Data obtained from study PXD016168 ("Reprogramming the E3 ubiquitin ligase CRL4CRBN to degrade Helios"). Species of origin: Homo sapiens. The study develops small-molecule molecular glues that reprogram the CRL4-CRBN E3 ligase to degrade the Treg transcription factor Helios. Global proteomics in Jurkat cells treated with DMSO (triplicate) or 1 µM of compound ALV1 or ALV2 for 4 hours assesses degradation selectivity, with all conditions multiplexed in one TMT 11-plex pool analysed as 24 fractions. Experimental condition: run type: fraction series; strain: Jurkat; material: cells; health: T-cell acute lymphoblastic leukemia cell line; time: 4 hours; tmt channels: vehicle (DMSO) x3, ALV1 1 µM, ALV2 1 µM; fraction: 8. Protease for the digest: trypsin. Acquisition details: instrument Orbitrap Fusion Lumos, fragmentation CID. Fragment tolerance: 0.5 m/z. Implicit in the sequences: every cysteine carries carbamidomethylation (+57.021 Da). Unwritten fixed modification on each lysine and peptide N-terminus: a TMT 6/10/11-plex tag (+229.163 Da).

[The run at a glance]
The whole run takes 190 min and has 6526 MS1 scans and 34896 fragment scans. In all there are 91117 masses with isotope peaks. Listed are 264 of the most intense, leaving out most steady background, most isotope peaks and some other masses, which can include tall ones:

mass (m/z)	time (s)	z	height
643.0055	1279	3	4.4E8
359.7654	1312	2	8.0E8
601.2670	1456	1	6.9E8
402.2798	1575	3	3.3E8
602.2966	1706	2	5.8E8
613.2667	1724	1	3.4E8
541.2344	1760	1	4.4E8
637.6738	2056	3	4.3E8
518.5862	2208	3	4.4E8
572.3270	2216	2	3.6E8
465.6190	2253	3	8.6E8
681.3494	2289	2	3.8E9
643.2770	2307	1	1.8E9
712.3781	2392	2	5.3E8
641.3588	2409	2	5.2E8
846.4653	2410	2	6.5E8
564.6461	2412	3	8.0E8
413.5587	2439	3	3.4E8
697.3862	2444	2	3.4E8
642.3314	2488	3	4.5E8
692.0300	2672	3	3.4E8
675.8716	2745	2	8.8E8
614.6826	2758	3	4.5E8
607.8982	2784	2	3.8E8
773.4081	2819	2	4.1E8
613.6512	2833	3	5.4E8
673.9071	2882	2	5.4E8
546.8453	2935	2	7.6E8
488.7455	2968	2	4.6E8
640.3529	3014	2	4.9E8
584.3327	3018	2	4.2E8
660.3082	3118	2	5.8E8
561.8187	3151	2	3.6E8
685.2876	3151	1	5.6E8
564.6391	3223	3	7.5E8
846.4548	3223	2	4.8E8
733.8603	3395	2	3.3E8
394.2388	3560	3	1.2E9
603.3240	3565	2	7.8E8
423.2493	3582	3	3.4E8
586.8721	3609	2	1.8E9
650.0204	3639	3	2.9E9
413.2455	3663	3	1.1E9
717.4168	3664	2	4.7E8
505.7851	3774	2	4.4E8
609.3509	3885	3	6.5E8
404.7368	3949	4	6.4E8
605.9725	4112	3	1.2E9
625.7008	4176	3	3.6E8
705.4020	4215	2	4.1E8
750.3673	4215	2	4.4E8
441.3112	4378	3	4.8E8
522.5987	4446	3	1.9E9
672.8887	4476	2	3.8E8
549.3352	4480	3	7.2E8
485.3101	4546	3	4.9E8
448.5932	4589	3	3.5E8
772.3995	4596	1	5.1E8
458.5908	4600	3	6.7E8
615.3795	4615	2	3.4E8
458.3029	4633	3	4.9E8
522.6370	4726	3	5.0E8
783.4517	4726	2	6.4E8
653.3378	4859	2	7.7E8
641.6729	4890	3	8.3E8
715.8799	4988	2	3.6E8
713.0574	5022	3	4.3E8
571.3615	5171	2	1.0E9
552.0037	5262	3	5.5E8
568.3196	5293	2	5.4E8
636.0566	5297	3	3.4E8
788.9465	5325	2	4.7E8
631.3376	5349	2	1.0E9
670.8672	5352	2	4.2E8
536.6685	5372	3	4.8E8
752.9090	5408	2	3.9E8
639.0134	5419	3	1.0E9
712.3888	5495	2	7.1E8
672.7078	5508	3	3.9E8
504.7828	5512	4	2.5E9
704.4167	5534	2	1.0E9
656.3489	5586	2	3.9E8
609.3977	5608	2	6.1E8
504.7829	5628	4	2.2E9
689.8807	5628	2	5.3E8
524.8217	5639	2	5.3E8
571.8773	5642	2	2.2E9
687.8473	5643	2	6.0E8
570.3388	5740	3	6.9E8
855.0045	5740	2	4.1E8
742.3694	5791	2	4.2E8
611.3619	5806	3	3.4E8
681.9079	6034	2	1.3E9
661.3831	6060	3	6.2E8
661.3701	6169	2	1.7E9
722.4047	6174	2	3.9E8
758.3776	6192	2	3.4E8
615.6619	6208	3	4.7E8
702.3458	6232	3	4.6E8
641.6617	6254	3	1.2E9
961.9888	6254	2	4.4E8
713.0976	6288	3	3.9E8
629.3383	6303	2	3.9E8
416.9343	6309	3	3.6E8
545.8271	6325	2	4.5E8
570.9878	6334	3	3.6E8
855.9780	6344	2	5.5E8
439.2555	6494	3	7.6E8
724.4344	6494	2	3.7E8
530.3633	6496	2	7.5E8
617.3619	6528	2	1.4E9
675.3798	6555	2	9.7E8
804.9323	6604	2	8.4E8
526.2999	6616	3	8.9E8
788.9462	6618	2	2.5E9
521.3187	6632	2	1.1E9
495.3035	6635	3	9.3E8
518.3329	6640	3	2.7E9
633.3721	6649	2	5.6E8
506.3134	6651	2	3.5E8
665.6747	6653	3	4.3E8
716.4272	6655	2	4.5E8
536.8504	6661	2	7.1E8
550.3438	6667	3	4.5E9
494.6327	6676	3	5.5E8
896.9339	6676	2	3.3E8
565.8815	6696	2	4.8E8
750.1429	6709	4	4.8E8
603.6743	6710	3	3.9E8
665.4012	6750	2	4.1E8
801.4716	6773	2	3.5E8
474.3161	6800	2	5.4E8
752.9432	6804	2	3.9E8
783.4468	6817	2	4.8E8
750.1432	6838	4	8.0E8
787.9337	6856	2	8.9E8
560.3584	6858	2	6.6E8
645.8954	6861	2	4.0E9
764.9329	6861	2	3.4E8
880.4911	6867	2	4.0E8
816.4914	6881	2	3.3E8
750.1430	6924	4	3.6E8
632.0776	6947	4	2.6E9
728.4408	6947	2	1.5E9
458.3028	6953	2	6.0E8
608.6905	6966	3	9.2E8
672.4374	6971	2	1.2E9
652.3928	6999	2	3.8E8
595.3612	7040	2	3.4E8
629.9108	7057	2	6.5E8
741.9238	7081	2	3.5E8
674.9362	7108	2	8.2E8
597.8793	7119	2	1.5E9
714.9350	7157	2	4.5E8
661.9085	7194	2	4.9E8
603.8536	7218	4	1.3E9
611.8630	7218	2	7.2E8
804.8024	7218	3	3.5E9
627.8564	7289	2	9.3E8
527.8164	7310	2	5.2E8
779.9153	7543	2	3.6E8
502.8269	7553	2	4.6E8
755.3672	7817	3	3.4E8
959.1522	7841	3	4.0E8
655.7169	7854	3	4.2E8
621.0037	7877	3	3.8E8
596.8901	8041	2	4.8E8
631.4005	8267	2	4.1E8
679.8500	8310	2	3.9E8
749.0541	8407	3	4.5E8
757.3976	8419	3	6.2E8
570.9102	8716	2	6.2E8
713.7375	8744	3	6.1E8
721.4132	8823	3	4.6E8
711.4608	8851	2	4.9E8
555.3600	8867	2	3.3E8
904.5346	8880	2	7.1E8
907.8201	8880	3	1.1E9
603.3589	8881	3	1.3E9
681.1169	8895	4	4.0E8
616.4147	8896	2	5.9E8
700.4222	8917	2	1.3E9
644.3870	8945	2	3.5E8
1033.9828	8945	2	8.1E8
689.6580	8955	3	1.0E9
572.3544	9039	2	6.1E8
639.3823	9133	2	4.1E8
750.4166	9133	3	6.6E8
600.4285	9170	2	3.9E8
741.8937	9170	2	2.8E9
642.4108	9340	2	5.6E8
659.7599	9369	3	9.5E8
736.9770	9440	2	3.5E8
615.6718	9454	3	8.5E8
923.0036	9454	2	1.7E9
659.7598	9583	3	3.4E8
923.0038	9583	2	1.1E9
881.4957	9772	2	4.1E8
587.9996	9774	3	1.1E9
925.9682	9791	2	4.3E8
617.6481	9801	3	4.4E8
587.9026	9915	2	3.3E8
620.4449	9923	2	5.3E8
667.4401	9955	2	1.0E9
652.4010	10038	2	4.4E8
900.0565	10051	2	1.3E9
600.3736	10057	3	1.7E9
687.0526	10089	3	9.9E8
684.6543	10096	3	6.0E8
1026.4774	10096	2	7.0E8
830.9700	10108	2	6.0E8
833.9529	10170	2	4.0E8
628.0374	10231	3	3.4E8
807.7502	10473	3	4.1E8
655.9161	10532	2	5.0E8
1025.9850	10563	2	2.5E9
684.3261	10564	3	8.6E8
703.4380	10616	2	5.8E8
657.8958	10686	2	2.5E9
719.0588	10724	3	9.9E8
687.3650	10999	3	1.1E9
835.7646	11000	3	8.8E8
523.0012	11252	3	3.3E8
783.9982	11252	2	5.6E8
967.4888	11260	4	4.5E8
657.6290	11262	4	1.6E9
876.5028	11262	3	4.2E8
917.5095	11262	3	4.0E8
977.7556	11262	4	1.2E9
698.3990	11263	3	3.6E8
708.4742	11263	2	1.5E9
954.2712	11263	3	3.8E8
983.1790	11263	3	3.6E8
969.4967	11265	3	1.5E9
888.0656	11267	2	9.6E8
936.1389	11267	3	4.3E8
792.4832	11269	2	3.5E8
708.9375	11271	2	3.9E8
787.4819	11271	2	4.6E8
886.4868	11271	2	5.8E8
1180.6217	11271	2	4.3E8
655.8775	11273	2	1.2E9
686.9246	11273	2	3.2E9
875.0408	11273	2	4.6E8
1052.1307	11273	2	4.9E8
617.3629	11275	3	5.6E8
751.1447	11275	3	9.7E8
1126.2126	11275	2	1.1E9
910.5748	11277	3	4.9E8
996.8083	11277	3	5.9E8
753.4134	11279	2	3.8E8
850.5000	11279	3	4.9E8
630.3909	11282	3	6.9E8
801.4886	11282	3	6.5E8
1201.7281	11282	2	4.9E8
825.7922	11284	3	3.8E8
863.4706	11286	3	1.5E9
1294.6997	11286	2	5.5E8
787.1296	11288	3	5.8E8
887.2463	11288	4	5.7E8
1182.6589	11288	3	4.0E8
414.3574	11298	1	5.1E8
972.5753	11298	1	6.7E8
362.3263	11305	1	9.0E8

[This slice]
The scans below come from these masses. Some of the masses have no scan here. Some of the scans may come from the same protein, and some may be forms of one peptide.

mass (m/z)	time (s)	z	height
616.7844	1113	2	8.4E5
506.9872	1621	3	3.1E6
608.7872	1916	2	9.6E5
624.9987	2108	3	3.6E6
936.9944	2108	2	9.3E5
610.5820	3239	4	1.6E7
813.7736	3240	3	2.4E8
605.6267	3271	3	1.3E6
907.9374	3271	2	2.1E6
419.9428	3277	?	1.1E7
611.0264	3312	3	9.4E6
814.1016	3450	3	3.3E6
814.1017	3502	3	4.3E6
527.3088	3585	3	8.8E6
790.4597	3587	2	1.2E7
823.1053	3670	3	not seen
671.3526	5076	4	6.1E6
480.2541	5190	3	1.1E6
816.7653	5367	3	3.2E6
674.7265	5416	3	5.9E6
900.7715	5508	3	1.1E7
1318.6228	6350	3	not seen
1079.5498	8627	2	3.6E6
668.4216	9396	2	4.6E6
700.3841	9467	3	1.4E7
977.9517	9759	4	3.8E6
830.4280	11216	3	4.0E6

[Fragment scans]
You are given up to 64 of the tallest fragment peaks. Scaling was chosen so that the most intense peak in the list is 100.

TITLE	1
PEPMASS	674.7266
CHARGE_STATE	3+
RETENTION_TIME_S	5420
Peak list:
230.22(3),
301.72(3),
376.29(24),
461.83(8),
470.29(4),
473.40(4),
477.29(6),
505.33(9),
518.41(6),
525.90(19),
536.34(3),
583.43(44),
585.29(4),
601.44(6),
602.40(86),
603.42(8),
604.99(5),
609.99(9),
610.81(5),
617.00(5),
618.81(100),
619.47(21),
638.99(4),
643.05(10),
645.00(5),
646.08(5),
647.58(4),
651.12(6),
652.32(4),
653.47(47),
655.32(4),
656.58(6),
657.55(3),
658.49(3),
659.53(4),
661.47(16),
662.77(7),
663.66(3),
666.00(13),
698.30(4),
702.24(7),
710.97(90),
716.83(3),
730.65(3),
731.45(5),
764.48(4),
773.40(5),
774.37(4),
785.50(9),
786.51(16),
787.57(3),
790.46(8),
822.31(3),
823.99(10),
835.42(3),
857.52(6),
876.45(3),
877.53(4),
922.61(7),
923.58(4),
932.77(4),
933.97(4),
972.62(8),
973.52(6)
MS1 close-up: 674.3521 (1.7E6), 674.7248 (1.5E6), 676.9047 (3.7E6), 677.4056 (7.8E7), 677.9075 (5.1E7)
Call: SLLLEHQDAIAPEK
ID confidence: near certain
From: Ras GTPase-activating-like protein IQGAP2 (IQGAP2, Q13576)
Ions assigned:
y1 +K: 376.29
y2 +E: 505.33
y3 +P: 602.40
y5 +IA: 786.51
y6 +A: 857.52
y7 +D: 972.62
y9++ +HQ: 619.47
b5: 785.50
b6 +H: 922.61
b6++: 461.83
b7++ +Q: 525.90
b8++ +D: 583.43
b9++ +A: 618.81
b11++ +IA: 710.97
b13++ +PE: 823.99
b9-H2O++: 609.99
y3 isotope: 603.42
y5 isotope: 787.57
b6 isotope: 923.58

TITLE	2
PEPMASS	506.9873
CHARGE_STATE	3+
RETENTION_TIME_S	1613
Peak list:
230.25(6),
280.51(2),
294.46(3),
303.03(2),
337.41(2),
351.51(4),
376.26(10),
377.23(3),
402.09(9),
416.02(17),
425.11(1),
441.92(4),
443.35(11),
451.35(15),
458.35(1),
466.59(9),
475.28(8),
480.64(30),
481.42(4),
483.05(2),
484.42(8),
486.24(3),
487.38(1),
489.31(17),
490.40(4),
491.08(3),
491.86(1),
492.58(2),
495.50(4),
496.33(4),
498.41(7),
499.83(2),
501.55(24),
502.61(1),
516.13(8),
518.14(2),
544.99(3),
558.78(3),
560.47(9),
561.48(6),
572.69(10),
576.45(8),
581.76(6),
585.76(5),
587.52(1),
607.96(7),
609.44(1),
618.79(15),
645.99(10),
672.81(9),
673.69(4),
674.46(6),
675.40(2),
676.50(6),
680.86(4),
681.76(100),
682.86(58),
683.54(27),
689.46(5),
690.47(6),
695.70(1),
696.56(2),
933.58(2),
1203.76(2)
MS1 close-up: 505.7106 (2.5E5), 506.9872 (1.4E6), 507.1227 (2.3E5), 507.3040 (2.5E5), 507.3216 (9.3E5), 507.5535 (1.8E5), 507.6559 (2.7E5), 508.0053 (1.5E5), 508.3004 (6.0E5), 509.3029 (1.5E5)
Call: KNEEALK
ID confidence: likely
Also possible: KENEALK (long shot)
More than one peptide fits the precursor and some of the fragments.
From: Transforming acidic coiled-coil-containing protein 1 (TACC1, O75410), if the peptide is right
Ions assigned, assuming the first:
y1 +K: 376.26
y2 +L: 489.31
y3 +A: 560.47
y4 +E: 689.46
y6++ +NE: 466.59
b3++ +KNE: 416.02
b4++ +E: 480.64
b6++ +AL: 572.69
b2-H2O: 683.54
y1 isotope: 377.23
y2 isotope: 490.40

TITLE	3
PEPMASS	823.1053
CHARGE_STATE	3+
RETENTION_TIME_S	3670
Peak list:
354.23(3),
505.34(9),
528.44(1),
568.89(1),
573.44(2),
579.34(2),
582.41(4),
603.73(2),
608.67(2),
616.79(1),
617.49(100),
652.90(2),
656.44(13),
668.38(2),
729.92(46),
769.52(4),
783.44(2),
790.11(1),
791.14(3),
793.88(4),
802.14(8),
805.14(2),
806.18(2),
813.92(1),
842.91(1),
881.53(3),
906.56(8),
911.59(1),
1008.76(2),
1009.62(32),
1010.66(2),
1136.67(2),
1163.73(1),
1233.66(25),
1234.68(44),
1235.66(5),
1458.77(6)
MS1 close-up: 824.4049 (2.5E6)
Call: IGQQPQQPGAPPQQDYT(+27.99)K
ID confidence: very likely
From: Far upstream element-binding protein 2 (KHSRP, Q92945)
Ions assigned:
y2 +T(+27.99)K: 505.34
y3 +Y: 668.38
y4 +D: 783.44
y8: 1233.66
y8++: 617.49
y11 +PGA: 1458.77
y11++: 729.92
y12++ +Q: 793.88
y14++ +PQ: 906.56
b4: 656.44
b6 +PQ: 881.53
b7 +Q: 1009.62
b9 +PG: 1163.73
b9++: 582.41
b10 +A: 1234.68
b7 isotope: 1010.66
b10 isotope: 1235.66

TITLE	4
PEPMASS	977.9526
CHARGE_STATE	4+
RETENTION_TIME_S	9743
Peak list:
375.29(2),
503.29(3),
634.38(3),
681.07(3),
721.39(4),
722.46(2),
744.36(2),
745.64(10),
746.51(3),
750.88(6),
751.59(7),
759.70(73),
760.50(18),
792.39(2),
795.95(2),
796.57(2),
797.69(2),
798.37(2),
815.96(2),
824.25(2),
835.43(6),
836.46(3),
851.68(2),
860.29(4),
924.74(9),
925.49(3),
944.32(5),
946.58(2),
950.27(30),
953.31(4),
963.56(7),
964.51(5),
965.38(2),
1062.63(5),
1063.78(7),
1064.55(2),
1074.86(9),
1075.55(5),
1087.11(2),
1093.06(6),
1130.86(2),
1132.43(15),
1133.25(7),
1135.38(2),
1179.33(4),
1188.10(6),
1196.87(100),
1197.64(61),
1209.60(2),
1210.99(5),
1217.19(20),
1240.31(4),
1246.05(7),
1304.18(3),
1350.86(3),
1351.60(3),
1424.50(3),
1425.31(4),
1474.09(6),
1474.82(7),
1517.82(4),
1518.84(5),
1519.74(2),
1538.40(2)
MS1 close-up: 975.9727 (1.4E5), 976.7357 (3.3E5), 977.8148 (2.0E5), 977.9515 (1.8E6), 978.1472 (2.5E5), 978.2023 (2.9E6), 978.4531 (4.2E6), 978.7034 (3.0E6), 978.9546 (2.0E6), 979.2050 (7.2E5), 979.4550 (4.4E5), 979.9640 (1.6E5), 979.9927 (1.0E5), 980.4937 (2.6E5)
Call: GGYYYYHNLETQEGGWDEPPNFVQNSMQLSR
ID confidence: near certain
From: Ras GTPase-activating-like protein IQGAP1 (IQGAP1, P46940)
Ions assigned:
y3 +LSR: 375.29
y4 +Q: 503.29
y5 +M: 634.38
y6 +S: 721.39
y7 +N: 835.43
y8 +Q: 963.56
y9 +V: 1062.63
y10 +F: 1209.60
y13 +PPN: 1517.82
y13++: 759.70
b9++: 681.07
b10++ +E: 745.64
b13++ +TQE: 924.74
b17++: 1132.43
b18++ +E: 1196.87
b21++ +PPN: 1350.86
y8-NH3: 946.58
b16++ or y27-H2O+++: 1074.86
y6 isotope: 722.46
y7 isotope: 836.46
y8 isotope: 964.51
y13 isotope: 1518.84

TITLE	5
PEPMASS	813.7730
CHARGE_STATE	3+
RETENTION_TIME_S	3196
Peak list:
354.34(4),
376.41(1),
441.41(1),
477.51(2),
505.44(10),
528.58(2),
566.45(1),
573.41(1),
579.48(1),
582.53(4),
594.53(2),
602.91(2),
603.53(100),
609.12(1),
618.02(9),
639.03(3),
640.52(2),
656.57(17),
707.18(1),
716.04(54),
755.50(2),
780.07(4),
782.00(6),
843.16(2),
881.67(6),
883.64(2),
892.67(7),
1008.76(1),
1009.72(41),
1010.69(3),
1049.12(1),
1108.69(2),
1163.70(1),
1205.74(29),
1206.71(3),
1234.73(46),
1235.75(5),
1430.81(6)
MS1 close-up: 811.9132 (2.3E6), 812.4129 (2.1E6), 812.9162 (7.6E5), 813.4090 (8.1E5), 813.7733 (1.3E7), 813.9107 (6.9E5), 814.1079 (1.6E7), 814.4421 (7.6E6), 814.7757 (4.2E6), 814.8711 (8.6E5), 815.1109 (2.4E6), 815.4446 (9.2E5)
Compared with scan 3, this peptide measures about 28.00 Da lighter. The peaks in common include that scan's b4, b6, b7, b9, b9++ and b10. Moved by the same mass, divided by the ion's charge: scan 3's y3 to 640.52, y4 to 755.50, y8 to 1205.74, y8++ to 603.53, y11 to 1430.81.
Call: IGQQPQQPGAPPQQDYTK
ID confidence: near certain
From: Far upstream element-binding protein 2 (KHSRP, Q92945)
Ions assigned:
y1 +K: 376.41
y3 +YT: 640.52
y4 +D: 755.50
y7 +PQQ: 1108.69
y8 +P: 1205.74
y8++: 603.53
y9++ +A: 639.03
y11 +PG: 1430.81
y11++: 716.04
y12++ +Q: 780.07
y14++ +PQ: 892.67
b4: 656.57
b6 +PQ: 881.67
b7 +Q: 1009.72
b7++: 505.44
b9 +PG: 1163.70
b9++: 582.53
b10 +A: 1234.73
b10++: 618.02
b7 isotope: 1010.69
y8 isotope: 1206.71
b10 isotope: 1235.75

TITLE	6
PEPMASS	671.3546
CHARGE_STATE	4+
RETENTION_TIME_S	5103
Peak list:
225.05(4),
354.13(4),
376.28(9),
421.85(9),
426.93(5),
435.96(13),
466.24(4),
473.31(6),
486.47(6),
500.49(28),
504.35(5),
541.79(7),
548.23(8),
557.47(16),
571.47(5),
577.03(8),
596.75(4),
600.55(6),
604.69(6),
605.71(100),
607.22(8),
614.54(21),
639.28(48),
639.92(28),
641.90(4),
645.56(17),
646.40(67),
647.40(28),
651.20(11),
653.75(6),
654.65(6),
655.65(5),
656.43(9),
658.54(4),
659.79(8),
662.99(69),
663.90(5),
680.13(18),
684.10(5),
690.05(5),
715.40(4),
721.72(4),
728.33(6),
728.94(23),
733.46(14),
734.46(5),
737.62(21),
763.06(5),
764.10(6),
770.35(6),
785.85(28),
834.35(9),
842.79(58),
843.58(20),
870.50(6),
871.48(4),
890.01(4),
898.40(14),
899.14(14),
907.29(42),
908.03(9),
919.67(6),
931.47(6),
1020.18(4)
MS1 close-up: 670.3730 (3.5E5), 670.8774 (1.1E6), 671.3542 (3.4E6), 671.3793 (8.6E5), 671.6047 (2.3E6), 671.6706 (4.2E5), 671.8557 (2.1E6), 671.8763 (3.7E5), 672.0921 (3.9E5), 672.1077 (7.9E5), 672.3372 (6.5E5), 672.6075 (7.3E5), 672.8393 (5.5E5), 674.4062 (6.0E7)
Call: ETADSHENNMDGPISLIRPK
ID confidence: near certain
From: Zinc finger protein Helios (IKZF2, Q9UKS7)
Ions assigned:
y1 +K: 376.28
y2 +P: 473.31
y10++: 662.99
y12++ +NM: 785.85
y13++ +N: 842.79
y14++ +E: 907.29
b4: 646.40
b5 +S: 733.46
b6 +H: 870.50
b6++: 435.96
b7++ +E: 500.49
b8++ +N: 557.47
b9++ +N: 614.54
b5-H2O: 715.40
b10++ or y16+++: 680.13
b11++ or b18+++: 737.62
b4 isotope: 647.40
b5 isotope: 734.46
b6 isotope: 871.48

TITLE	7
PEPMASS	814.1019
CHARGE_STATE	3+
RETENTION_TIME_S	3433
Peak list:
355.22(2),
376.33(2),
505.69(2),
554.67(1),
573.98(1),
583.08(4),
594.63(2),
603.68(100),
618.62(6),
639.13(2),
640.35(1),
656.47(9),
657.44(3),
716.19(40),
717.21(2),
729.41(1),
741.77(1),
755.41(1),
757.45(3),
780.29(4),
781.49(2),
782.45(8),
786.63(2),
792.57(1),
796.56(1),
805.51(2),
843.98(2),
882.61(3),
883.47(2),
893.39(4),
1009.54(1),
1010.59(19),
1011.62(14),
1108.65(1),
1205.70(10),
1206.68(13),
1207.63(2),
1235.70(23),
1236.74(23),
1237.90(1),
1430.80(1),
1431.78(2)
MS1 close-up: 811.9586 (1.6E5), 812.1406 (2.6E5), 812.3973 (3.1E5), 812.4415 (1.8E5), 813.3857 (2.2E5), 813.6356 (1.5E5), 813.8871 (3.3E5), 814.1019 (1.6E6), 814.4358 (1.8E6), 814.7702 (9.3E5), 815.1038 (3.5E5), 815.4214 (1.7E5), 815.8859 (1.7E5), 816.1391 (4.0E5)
Call: IGQQPQ(+0.98)QPGAPPQQDYTK
ID confidence: toss-up
Also possible: IGQQ(+0.98)PQQPGAPPQQDYTK (long shot); IGQ(+0.98)QPQQPGAPPQQDYTK (long shot); IGQQPQQ(+0.98)PGAPPQQDYTK (long shot)
These differ only in where the modification sits.
From: Far upstream element-binding protein 2 (KHSRP, Q92945)
Ions assigned, assuming the first:
y6: 1011.62
y7 +P: 1108.65
y8 +P: 1205.70
y8++: 603.68
y9++ +A: 639.13
y11 +PG: 1430.80
y11++: 716.19
y12++ +Q: 780.29
y14++ +PQ(+0.98): 893.39
b4: 656.47
b6 +PQ(+0.98): 882.61
b7 +Q: 1010.59
b9++ +PG: 583.08
b10 +A: 1235.70
b10++: 618.62
b4 isotope: 657.44

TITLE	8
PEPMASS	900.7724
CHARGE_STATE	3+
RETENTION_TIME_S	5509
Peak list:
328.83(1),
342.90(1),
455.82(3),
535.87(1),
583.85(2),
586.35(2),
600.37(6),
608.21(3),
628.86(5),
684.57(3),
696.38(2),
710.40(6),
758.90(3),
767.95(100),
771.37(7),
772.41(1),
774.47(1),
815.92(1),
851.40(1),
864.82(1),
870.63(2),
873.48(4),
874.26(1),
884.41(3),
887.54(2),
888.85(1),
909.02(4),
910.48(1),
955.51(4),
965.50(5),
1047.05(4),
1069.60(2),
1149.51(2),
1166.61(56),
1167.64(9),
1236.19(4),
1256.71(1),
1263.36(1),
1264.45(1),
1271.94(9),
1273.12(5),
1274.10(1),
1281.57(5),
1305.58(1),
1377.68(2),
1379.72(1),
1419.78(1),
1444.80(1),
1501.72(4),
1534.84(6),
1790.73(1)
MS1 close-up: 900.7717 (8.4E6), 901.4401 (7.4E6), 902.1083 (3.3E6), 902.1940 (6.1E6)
Call: PKPECEGYDPNALYCICR
ID confidence: near certain
From: Death-inducer obliterator 1 (DIDO1, Q9BTC0)
Ions assigned:
y4: 608.21
y5 +Y: 771.37
y6 +L: 884.41
y7 +A: 955.51
y9 +PN: 1166.61
y10 +D: 1281.57
y12 +GY: 1501.72
b2 +PK: 684.57
b4++ +PE: 455.82
b6++ +CE: 600.37
b7 +G: 1256.71
b7++: 628.86
b8 +Y: 1419.78
b8++: 710.40
b9 +D: 1534.84
b9++: 767.95
b11++ +PN: 873.48
b12++ +A: 909.02
b13++ +L: 965.50
b14++ +Y: 1047.05
b9-H2O++: 758.90
y5 isotope: 772.41
y9 isotope: 1167.64

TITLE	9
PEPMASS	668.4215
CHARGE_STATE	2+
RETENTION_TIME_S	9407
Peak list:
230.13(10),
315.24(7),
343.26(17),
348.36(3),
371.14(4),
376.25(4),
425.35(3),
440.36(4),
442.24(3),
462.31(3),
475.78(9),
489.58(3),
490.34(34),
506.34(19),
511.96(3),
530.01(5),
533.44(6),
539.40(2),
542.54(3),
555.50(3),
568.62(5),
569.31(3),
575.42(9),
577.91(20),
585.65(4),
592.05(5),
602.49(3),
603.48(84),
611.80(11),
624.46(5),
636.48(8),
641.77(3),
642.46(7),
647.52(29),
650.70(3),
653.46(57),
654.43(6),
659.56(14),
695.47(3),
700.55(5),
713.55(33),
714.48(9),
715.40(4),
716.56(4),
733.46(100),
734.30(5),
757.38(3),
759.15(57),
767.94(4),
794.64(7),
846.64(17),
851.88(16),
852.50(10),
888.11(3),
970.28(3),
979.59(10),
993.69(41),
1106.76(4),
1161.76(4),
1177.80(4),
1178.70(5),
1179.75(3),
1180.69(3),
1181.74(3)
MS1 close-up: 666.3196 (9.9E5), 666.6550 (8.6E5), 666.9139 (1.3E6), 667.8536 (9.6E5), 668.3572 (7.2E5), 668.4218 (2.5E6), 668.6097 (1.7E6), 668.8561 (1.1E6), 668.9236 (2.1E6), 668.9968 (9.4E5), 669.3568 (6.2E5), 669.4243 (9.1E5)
Call: IFLPPPPGIR
ID confidence: near certain
From: Probable ATP-dependent RNA helicase DHX40 (DHX40, Q8IX18)
Ions assigned:
y4: 442.24
y5 +P: 539.40
y6 +P: 636.48
y7 +P: 733.46
y8 +L: 846.64
y9 +F: 993.69
b1 +I: 343.26
b2 +F: 490.34
b3 +L: 603.48
b4 +P: 700.55
b9: 1161.76
y4-NH3: 425.35
y7-NH3: 716.56
a1: 315.24
a2: 462.31
a3: 575.42
p-H2O++: 659.56
y7 isotope: 734.30

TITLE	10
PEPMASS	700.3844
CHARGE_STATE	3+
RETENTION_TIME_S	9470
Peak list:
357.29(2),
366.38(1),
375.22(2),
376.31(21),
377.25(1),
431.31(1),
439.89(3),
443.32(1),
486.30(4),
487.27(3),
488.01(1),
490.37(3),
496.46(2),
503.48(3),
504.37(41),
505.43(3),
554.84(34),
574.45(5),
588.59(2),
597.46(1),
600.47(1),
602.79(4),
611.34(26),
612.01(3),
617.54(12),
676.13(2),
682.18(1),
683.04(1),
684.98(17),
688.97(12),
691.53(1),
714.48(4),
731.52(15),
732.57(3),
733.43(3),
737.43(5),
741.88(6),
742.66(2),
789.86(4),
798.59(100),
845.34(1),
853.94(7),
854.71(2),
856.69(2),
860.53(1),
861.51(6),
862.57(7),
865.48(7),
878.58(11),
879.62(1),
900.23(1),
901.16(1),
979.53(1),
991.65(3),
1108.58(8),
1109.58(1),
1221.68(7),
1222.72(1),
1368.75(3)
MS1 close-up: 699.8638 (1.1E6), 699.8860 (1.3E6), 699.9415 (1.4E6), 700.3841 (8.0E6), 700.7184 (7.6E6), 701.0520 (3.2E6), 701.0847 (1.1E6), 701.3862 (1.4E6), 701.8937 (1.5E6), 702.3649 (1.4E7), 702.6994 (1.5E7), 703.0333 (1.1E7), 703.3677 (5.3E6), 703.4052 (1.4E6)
Call: AAAMYQNELFNLQK
ID confidence: near certain
From: Ras GTPase-activating-like protein IQGAP2 (IQGAP2, Q13576)
Ions assigned:
y1 +K: 376.31
y2 +Q: 504.37
y3 +L: 617.54
y4 +N: 731.52
y5 +F: 878.58
y5++: 439.89
y6 +L: 991.65
b4: 574.45
b5 +Y: 737.43
b6 +Q: 865.48
b7 +N: 979.53
b7++: 490.37
b8 +E: 1108.58
b8++: 554.84
b9 +L: 1221.68
b9++: 611.34
b10 +F: 1368.75
b10++: 684.98
b11++ +N: 741.88
b12++ +L: 798.59
b13++ +Q: 862.57
y2-H2O: 486.30
y4-NH3: 714.48
y5-NH3: 861.51
y1 isotope: 377.25
y2 isotope: 505.43
y4 isotope: 732.57
y5 isotope: 879.62
b8 isotope: 1109.58
b9 isotope: 1222.72

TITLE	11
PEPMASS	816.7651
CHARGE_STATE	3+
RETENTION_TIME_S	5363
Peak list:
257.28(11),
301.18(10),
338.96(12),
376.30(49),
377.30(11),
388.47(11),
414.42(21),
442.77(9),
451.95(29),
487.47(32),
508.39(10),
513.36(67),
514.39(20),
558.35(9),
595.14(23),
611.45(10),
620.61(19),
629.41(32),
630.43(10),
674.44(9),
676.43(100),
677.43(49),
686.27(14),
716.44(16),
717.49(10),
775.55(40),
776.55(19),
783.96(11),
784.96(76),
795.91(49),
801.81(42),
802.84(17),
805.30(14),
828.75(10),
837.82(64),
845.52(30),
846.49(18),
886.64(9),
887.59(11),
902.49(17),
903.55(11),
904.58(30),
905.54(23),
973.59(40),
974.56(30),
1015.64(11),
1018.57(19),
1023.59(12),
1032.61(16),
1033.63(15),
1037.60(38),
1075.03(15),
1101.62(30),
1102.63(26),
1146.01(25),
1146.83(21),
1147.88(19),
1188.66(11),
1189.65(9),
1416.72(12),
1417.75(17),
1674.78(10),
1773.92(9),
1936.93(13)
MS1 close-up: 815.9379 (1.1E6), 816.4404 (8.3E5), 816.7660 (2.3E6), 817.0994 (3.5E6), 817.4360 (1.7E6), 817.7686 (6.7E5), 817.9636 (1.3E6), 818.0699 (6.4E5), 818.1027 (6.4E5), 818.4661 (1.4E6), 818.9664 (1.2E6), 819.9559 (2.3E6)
Call: no reliable match

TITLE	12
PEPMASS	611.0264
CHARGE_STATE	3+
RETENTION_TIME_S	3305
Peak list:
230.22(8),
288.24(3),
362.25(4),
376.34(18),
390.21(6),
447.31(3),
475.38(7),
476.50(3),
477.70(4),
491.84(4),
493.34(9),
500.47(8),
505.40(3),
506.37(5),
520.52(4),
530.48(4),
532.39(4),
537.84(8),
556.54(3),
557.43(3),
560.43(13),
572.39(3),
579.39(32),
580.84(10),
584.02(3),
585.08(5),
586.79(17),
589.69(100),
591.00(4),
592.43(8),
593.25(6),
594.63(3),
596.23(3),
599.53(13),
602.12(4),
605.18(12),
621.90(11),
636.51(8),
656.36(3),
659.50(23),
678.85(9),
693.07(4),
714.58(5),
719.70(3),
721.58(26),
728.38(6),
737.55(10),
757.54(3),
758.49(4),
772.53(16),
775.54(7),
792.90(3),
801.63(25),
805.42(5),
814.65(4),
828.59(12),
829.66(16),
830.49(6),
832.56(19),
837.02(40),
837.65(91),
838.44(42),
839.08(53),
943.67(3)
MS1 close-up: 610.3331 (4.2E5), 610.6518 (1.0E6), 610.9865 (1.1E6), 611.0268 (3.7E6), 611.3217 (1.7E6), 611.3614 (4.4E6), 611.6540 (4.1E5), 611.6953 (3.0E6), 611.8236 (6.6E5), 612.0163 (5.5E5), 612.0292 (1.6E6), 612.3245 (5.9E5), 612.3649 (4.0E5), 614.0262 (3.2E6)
Call: CGLVIGR(+14.02)GGENVK
ID confidence: very likely
From: Far upstream element-binding protein 2 (KHSRP, Q92945)
Ions assigned:
y1 +K: 376.34
y2 +V: 475.38
y3 +N: 589.69
y5 +GE: 775.54
y6 +G: 832.56
y8++ +GR(+14.02): 530.48
y9++ +I: 586.79
y10++ +V: 636.51
y11++ +L: 693.07
y12++ +G: 721.58
b2 +CG: 447.31
b3 +L: 560.43
b4 +V: 659.50
b5 +I: 772.53
b6 +G: 829.66
b7++ +R(+14.02): 500.47
b10++ +GGE: 621.90
b11++ +N: 678.85
y5-H2O: 757.54
y5-NH3: 758.49
a1: 362.25
a3: 532.39
p-H2O+++: 605.18
y2 isotope: 476.50
b6 isotope: 830.49

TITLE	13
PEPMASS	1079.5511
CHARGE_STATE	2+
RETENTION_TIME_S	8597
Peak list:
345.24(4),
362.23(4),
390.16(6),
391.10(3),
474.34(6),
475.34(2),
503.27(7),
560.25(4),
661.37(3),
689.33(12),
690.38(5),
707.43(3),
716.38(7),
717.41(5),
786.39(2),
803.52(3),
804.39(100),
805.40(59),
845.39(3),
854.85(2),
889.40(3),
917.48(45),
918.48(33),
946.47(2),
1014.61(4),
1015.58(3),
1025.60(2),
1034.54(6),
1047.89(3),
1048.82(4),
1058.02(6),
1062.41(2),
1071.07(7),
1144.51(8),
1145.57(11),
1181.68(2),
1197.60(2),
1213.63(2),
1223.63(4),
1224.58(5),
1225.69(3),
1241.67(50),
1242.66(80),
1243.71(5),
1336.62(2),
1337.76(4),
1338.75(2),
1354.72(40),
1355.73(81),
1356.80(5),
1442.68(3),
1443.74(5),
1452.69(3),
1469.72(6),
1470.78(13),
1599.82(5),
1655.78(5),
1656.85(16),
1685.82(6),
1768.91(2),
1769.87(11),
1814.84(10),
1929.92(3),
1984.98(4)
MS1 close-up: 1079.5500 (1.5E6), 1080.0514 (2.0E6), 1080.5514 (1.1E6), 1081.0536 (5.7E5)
Call: CLGEDLPPTTELEEGLR
ID confidence: near certain
From: Ras GTPase-activating-like protein IQGAP1 (IQGAP1, P46940)
Ions assigned:
y3 +GLR: 345.24
y4 +E: 474.34
y6 +LE: 716.38
y7 +E: 845.39
y8 +T: 946.47
y10 +PT: 1144.51
y11 +P: 1241.67
y12 +L: 1354.72
y13 +D: 1469.72
y15 +GE: 1655.78
y16 +L: 1768.91
b1 +C: 390.16
b2 +L: 503.27
b3 +G: 560.25
b4 +E: 689.33
b5 +D: 804.39
b6 +L: 917.48
b7 +P: 1014.61
b11: 1442.68
y11-H2O: 1223.63
y11-NH3: 1224.58
y12-H2O: 1336.62
y12-NH3: 1337.76
y13-NH3: 1452.69
b5-H2O: 786.39
a1: 362.23
a4: 661.37
a6: 889.40
a13: 1656.85
b4 isotope: 690.38
b5 isotope: 805.40
b6 isotope: 918.48
y11-NH3 isotope: 1225.69
y12-NH3 isotope: 1338.75

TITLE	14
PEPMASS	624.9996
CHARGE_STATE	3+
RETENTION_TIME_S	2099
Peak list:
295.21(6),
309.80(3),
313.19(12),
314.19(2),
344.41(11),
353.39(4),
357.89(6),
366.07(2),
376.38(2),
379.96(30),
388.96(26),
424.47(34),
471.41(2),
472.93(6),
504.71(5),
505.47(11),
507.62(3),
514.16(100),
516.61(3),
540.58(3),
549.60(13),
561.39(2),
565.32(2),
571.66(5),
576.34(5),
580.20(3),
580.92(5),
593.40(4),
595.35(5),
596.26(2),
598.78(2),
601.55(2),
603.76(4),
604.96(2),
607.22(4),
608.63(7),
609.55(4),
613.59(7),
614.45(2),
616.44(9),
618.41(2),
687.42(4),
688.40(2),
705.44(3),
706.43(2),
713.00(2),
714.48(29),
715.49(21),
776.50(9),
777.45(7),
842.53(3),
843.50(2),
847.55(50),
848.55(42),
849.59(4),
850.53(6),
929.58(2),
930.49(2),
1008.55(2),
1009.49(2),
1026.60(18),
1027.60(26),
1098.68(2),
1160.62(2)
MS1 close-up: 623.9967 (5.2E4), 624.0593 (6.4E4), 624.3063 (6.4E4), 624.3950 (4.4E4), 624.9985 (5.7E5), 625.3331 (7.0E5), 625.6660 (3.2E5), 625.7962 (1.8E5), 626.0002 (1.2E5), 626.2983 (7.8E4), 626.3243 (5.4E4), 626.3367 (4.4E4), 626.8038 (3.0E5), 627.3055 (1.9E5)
Call: LGAM(+15.99)SAAPSQPNSQIR
ID confidence: near certain
From: Death-inducer obliterator 1 (DIDO1, Q9BTC0)
Ions assigned:
y6: 714.48
y7 +Q: 842.53
y8 +S: 929.58
y9 +P: 1026.60
y9++: 514.16
y10++ +A: 549.60
b3 +LGA: 471.41
b4 +M(+15.99): 618.41
b5 +S: 705.44
b6 +A: 776.50
b6++: 388.96
b7 +A: 847.55
b7++: 424.47
b8++ +P: 472.93
b5-H2O: 687.42
b5-H2O isotope: 688.40
y7 isotope: 843.50

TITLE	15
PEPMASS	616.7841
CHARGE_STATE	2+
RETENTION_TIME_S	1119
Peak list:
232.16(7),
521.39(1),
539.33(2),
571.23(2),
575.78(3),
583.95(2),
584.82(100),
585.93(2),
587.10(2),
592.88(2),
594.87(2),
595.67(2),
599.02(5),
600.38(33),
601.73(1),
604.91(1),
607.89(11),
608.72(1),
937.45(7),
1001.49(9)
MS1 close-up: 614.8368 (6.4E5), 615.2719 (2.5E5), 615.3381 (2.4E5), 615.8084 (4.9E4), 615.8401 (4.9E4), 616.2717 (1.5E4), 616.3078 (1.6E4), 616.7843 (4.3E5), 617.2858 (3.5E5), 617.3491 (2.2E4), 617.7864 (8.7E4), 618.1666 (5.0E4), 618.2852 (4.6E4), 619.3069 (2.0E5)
Call: TFCTM(+15.99)DGR
ID confidence: very likely
From: Probable ATP-dependent RNA helicase DHX40 (DHX40, Q8IX18)
Ions assigned:
y2 +GR: 232.16
b6: 1001.49
p-H2O++: 607.89

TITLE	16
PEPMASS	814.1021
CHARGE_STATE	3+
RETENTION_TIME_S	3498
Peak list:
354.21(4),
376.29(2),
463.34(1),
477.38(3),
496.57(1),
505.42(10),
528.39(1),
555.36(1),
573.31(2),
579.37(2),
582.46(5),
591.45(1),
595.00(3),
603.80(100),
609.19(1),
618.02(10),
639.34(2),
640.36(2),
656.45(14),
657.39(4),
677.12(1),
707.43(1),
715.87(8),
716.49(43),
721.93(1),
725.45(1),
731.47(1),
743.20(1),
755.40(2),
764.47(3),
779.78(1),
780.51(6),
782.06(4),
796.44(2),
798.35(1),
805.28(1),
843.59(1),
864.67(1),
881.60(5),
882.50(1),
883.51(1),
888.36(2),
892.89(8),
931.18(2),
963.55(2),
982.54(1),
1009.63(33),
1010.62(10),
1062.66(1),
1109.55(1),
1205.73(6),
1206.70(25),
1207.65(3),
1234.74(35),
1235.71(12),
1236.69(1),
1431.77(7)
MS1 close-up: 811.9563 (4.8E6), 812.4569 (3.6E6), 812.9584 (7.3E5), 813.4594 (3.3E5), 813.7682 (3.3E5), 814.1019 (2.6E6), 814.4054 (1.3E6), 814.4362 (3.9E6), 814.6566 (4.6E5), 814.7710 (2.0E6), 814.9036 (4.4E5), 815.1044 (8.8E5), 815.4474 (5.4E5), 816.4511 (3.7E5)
Relative to scan 5, this peptide measures about 0.99 Da heavier. The peaks in common include scan 5's b10, b10++, y3, y4, y8++, y11++, y12++ and y14++.
Call: IGQQPQQPGAPPQ(+0.98)QDYTK
ID confidence: very likely
Also possible: IGQQPQQPGAPPQQ(+0.98)DYTK (long shot)
These differ only in where the modification sits.
From: Far upstream element-binding protein 2 (KHSRP, Q92945)
Ions assigned, assuming the first:
y2 +TK: 477.38
y3 +Y: 640.36
y4 +D: 755.40
y8: 1206.70
y8++: 603.80
y11 +PGA: 1431.77
y11++: 716.49
y12++ +Q: 780.51
y14++ +PQ: 892.89
b4: 656.45
b6 +PQ: 881.60
b7 +Q: 1009.63
b7++: 505.42
b9++ +PG: 582.46
b10 +A: 1234.74
b10++: 618.02
b6 isotope: 882.50
b7 isotope: 1010.62
y8 isotope: 1207.65
b10 isotope: 1235.71

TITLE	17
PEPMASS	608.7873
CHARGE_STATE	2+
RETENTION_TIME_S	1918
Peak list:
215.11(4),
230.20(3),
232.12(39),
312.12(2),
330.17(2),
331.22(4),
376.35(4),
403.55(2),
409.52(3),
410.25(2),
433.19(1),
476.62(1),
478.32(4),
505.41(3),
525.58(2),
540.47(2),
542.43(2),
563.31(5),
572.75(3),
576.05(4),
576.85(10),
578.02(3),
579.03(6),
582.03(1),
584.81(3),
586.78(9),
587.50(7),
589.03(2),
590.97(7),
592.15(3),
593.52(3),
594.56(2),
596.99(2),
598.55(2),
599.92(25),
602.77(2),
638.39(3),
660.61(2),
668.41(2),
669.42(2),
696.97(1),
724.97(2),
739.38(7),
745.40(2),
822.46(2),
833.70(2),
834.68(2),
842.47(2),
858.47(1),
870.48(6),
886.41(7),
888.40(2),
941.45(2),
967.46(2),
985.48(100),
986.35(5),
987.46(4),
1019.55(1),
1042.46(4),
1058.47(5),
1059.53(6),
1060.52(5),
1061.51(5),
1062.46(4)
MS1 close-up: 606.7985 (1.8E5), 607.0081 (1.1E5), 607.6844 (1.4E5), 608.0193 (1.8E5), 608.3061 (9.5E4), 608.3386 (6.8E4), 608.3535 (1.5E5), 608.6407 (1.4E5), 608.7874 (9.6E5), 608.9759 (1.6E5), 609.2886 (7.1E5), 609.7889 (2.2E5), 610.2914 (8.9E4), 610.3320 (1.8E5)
Call: TFCTMDGR
ID confidence: near certain
From: Probable ATP-dependent RNA helicase DHX40 (DHX40, Q8IX18)
Ions assigned:
y2 +GR: 232.12
y7: 886.41
b1 +T: 331.22
b3 +FC: 638.39
b5 +TM: 870.48
b6 +D: 985.48
b7 +G: 1042.46
y2-NH3: 215.11
b6-H2O: 967.46
p-H2O++: 599.92
b6 isotope: 986.35

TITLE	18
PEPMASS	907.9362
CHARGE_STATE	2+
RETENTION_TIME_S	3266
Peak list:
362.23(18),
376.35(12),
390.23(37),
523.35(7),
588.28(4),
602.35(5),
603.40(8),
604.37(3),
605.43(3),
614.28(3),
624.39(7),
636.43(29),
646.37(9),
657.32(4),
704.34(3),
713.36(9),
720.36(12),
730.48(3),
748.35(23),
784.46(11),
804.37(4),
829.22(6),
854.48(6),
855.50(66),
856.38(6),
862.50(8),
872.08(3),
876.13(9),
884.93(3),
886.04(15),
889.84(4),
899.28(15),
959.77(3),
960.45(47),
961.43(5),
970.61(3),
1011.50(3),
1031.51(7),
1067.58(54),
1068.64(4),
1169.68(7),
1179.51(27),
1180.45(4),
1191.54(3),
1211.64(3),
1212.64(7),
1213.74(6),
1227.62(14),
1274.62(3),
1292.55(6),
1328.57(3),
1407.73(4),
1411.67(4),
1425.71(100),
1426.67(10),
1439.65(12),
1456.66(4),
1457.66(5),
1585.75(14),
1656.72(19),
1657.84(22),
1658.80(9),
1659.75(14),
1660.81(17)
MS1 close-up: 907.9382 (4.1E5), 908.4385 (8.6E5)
Call: CPTCPDACTFK
ID confidence: near certain
From: Integrin beta-3 (ITGB3, P05106)
Ions assigned:
y1 +K: 376.35
y2 +F: 523.35
y3 +T: 624.39
y4 +C: 784.46
y5 +A: 855.50
y6 +D: 970.61
y7 +P: 1067.58
y8 +C: 1227.62
y8++: 614.28
y9 +T: 1328.57
y10 +P: 1425.71
y10++: 713.36
b1 +C: 390.23
b3 +PT: 588.28
b4 +C: 748.35
b6 +PD: 960.45
b7 +A: 1031.51
b8 +C: 1191.54
b9 +T: 1292.55
b10 +F: 1439.65
y10-H2O: 1407.73
y10-H2O++: 704.34
b4-H2O: 730.48
b9-H2O: 1274.62
a1: 362.23
a4: 720.36
a10: 1411.67
p-H2O++: 899.28
y5 isotope: 856.38
b6 isotope: 961.43
y7 isotope: 1068.64
y10 isotope: 1426.67

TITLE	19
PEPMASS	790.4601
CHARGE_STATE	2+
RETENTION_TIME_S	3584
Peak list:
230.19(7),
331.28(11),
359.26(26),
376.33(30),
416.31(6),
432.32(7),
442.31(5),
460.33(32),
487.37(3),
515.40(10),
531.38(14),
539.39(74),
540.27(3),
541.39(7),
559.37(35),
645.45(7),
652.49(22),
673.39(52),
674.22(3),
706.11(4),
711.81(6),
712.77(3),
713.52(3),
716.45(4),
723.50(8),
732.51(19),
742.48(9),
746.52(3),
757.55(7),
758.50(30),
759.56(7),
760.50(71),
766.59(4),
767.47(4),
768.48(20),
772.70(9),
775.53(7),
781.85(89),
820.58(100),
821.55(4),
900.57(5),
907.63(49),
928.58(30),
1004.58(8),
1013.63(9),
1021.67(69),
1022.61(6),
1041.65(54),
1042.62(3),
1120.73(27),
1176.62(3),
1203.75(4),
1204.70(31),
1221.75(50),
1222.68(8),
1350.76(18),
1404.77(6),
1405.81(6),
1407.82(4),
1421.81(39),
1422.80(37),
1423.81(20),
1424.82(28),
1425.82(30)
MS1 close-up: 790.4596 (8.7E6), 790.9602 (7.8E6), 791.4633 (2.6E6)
Call: ETVNSPAIYK
ID confidence: near certain
From: Probable U3 small nucleolar RNA-associated protein 11 (UTP11, Q9Y3A2)
Ions assigned:
y1 +K: 376.33
y2 +Y: 539.39
y3 +I: 652.49
y4 +A: 723.50
y5 +P: 820.58
y6 +S: 907.63
y7 +N: 1021.67
y8 +V: 1120.73
y9 +T: 1221.75
b1 +E: 359.26
b2 +T: 460.33
b3 +V: 559.37
b4 +N: 673.39
b5 +S: 760.50
b7 +PA: 928.58
b8 +I: 1041.65
b9 +Y: 1204.70
y7-NH3: 1004.58
y9-H2O: 1203.75
b2-H2O: 442.31
b3-H2O: 541.39
b5-H2O: 742.48
a1: 331.28
a2: 432.32
a3: 531.38
a4: 645.45
a5: 732.51
a7: 900.57
a8: 1013.63
a9: 1176.62
p-H2O++: 781.85
y2 isotope: 540.27
b4 isotope: 674.22
y5 isotope: 821.55
y7 isotope: 1022.61
b8 isotope: 1042.62
y9 isotope: 1222.68

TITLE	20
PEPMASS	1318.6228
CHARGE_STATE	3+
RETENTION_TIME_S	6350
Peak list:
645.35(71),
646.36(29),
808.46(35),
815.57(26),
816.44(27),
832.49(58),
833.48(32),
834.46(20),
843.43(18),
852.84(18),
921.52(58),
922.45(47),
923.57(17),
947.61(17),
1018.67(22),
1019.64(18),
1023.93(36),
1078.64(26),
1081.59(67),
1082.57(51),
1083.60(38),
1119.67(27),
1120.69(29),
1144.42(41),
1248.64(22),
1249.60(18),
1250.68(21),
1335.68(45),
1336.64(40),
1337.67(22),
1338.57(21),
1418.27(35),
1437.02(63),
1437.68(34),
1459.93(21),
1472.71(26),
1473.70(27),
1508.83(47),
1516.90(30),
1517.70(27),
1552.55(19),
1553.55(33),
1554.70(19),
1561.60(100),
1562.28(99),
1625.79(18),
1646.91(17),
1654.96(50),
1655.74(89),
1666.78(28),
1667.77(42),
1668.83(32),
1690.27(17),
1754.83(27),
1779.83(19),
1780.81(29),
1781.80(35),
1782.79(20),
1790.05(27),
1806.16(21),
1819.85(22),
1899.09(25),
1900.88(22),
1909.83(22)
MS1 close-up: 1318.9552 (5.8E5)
Call: NGEDYICPNCTILQVQDETHSETADQQEAK at M+2
ID confidence: likely
Also possible: NGEDYICPN(+0.98)CTILQVQDETHSETADQQEAK at M+1 (long shot)
The extra dalton could be deamidation or an isotope peak.
From: Death-inducer obliterator 1 (DIDO1, Q9BTC0)
Ions assigned, assuming the first:
y5: 832.49
y6 +D: 947.61
y7 +A: 1018.67
y8 +T: 1119.67
y9 +E: 1248.64
y10 +S: 1335.68
y11 +H: 1472.71
y20++: 1250.68
b4: 645.35
b5 +Y: 808.46
b6 +I: 921.52
b7 +C: 1081.59
b11: 1553.55
b12 +I: 1666.78
b13 +L: 1779.83
y5-NH3: 815.57
b4 isotope: 646.36
y5 isotope: 833.48
b7 isotope: 1082.57
y9 isotope: 1249.60
y10 isotope: 1336.64
y11 isotope: 1473.70
b11 isotope: 1554.70

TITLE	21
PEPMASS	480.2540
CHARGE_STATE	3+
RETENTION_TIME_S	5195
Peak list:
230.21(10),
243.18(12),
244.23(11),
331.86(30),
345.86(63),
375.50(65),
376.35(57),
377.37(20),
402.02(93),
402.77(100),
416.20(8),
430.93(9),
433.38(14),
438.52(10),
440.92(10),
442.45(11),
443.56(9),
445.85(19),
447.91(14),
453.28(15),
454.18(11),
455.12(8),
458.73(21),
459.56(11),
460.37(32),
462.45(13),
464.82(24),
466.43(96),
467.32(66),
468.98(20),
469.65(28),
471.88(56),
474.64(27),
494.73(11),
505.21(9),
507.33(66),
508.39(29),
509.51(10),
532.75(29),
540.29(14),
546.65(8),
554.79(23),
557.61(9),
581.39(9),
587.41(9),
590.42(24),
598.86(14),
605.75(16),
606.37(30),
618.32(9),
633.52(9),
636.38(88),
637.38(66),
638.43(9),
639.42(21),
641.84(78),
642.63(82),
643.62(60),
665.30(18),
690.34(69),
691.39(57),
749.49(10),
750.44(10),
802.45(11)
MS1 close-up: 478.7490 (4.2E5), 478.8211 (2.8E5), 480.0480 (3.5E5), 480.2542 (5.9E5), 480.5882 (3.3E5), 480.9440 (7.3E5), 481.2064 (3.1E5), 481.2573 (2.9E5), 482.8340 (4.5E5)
Call: DCQGLMEK
ID confidence: very likely
From: 3',5'-cyclic-AMP phosphodiesterase 4B (PDE4B, Q07343)
Ions assigned:
y3 +MEK: 636.38
y4 +L: 749.49
y4++: 375.50
b4: 690.34
b4++: 345.86
b5++ +L: 402.02
b2 or y2: 505.21

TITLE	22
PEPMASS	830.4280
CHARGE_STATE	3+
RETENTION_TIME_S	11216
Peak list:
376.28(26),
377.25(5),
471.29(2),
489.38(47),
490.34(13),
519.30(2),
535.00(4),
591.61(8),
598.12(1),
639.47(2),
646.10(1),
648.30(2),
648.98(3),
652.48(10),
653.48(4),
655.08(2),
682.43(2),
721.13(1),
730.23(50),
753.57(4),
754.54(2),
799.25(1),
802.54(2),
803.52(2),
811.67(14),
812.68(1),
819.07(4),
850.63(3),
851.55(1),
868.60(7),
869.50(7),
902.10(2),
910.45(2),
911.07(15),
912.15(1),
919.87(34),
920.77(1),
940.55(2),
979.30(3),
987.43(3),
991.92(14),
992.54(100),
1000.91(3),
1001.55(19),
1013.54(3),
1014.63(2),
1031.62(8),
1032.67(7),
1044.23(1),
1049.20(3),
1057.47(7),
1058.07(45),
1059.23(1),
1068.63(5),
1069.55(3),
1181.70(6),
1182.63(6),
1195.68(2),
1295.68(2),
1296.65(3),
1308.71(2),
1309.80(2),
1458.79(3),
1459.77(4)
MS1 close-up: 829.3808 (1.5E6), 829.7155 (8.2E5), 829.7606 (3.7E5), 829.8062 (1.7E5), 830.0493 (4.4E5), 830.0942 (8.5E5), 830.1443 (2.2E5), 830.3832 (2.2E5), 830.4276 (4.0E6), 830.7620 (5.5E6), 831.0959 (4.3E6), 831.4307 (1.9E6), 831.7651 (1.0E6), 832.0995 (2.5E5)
Call: AAFYEEQINYYDTYIK
ID confidence: near certain
From: Ras GTPase-activating-like protein IQGAP2 (IQGAP2, Q13576)
Ions assigned:
y1 +K: 376.28
y2 +I: 489.38
y3 +Y: 652.48
y4 +T: 753.57
y5 +D: 868.60
y6 +Y: 1031.62
y8 +NY: 1308.71
y8++: 655.08
b4: 682.43
b6 +EE: 940.55
b7 +Q: 1068.63
b8 +I: 1181.70
b8++: 591.61
b9 +N: 1295.68
b10 +Y: 1458.79
b10++: 730.23
b11++ +Y: 811.67
b13++ +DT: 919.87
y5-H2O: 850.63
y6-H2O: 1013.54
b14-H2O++: 991.92
y1 isotope: 377.25
y2 isotope: 490.34
y3 isotope: 653.48
y4 isotope: 754.54
y5-H2O isotope: 851.55
y6-H2O isotope: 1014.63
b7 isotope: 1069.55
y8 isotope: 1309.80

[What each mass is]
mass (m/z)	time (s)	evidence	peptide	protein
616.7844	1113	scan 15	TFCTM(+15.99)DGR	DHX40
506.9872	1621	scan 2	KNEEALK (uncertain)	TACC1, if the peptide is right
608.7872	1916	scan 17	TFCTMDGR	DHX40
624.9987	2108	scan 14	LGAM(+15.99)SAAPSQPNSQIR	DIDO1
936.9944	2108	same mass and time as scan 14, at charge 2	LGAM(+15.99)SAAPSQPNSQIR	DIDO1
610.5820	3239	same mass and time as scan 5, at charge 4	IGQQPQQPGAPPQQDYTK	KHSRP
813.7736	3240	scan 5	IGQQPQQPGAPPQQDYTK	KHSRP
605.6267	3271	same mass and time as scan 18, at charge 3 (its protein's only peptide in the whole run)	CPTCPDACTFK	ITGB3 (rests on one peptide)
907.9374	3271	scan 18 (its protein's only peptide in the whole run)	CPTCPDACTFK	ITGB3 (rests on one peptide)
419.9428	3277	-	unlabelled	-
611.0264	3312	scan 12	CGLVIGR(+14.02)GGENVK	KHSRP
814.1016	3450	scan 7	IGQQPQ(+0.98)QPGAPPQQDYTK (site uncertain)	KHSRP
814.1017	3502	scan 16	IGQQPQQPGAPPQ(+0.98)QDYTK (site uncertain)	KHSRP
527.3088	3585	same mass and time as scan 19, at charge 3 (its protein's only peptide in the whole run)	ETVNSPAIYK	UTP11 (rests on one peptide)
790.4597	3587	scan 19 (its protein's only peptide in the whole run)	ETVNSPAIYK	UTP11 (rests on one peptide)
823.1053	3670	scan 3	IGQQPQQPGAPPQQDYT(+27.99)K	KHSRP
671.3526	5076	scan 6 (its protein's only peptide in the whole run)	ETADSHENNMDGPISLIRPK	IKZF2 (rests on one peptide)
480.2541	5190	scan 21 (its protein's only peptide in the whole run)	DCQGLMEK	PDE4B (rests on one peptide)
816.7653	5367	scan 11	unlabelled	-
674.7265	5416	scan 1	SLLLEHQDAIAPEK	IQGAP2
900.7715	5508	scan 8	PKPECEGYDPNALYCICR	DIDO1
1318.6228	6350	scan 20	NGEDYICPNCTILQVQDETHSETADQQEAK at M+2 (uncertain)	DIDO1
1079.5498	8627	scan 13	CLGEDLPPTTELEEGLR	IQGAP1
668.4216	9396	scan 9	IFLPPPPGIR	DHX40
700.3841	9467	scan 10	AAAMYQNELFNLQK	IQGAP2
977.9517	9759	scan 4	GGYYYYHNLETQEGGWDEPPNFVQNSMQLSR	IQGAP1
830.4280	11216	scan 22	AAFYEEQINYYDTYIK	IQGAP2

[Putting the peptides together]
- Scans 1, 10 and 22: 3 peptides of Ras GTPase-activating-like protein IQGAP2 (IQGAP2, Q13576). These scans cover residues 340-353, 1220-1233 and 1432-1447 of its 1575 residues.
- Scans 3, 5, 7, 12 and 16: 2 peptides of Far upstream element-binding protein 2 (KHSRP, Q92945). These scans cover residues 436-448 and 629-646 of its 711 residues.
- Scans 4 and 13: 2 peptides of Ras GTPase-activating-like protein IQGAP1 (IQGAP1, P46940). These scans cover residues 57-73 and 692-722 of its 1657 residues.
- Scans 8, 14 and 20: 3 peptides of Death-inducer obliterator 1 (DIDO1, Q9BTC0). These scans cover residues 257-274, 310-339 and 656-671 of its 2240 residues.
- Scans 9, 15 and 17: 2 peptides of Probable ATP-dependent RNA helicase DHX40 (DHX40, Q8IX18). These scans cover residues 330-339 and 639-646 of its 779 residues.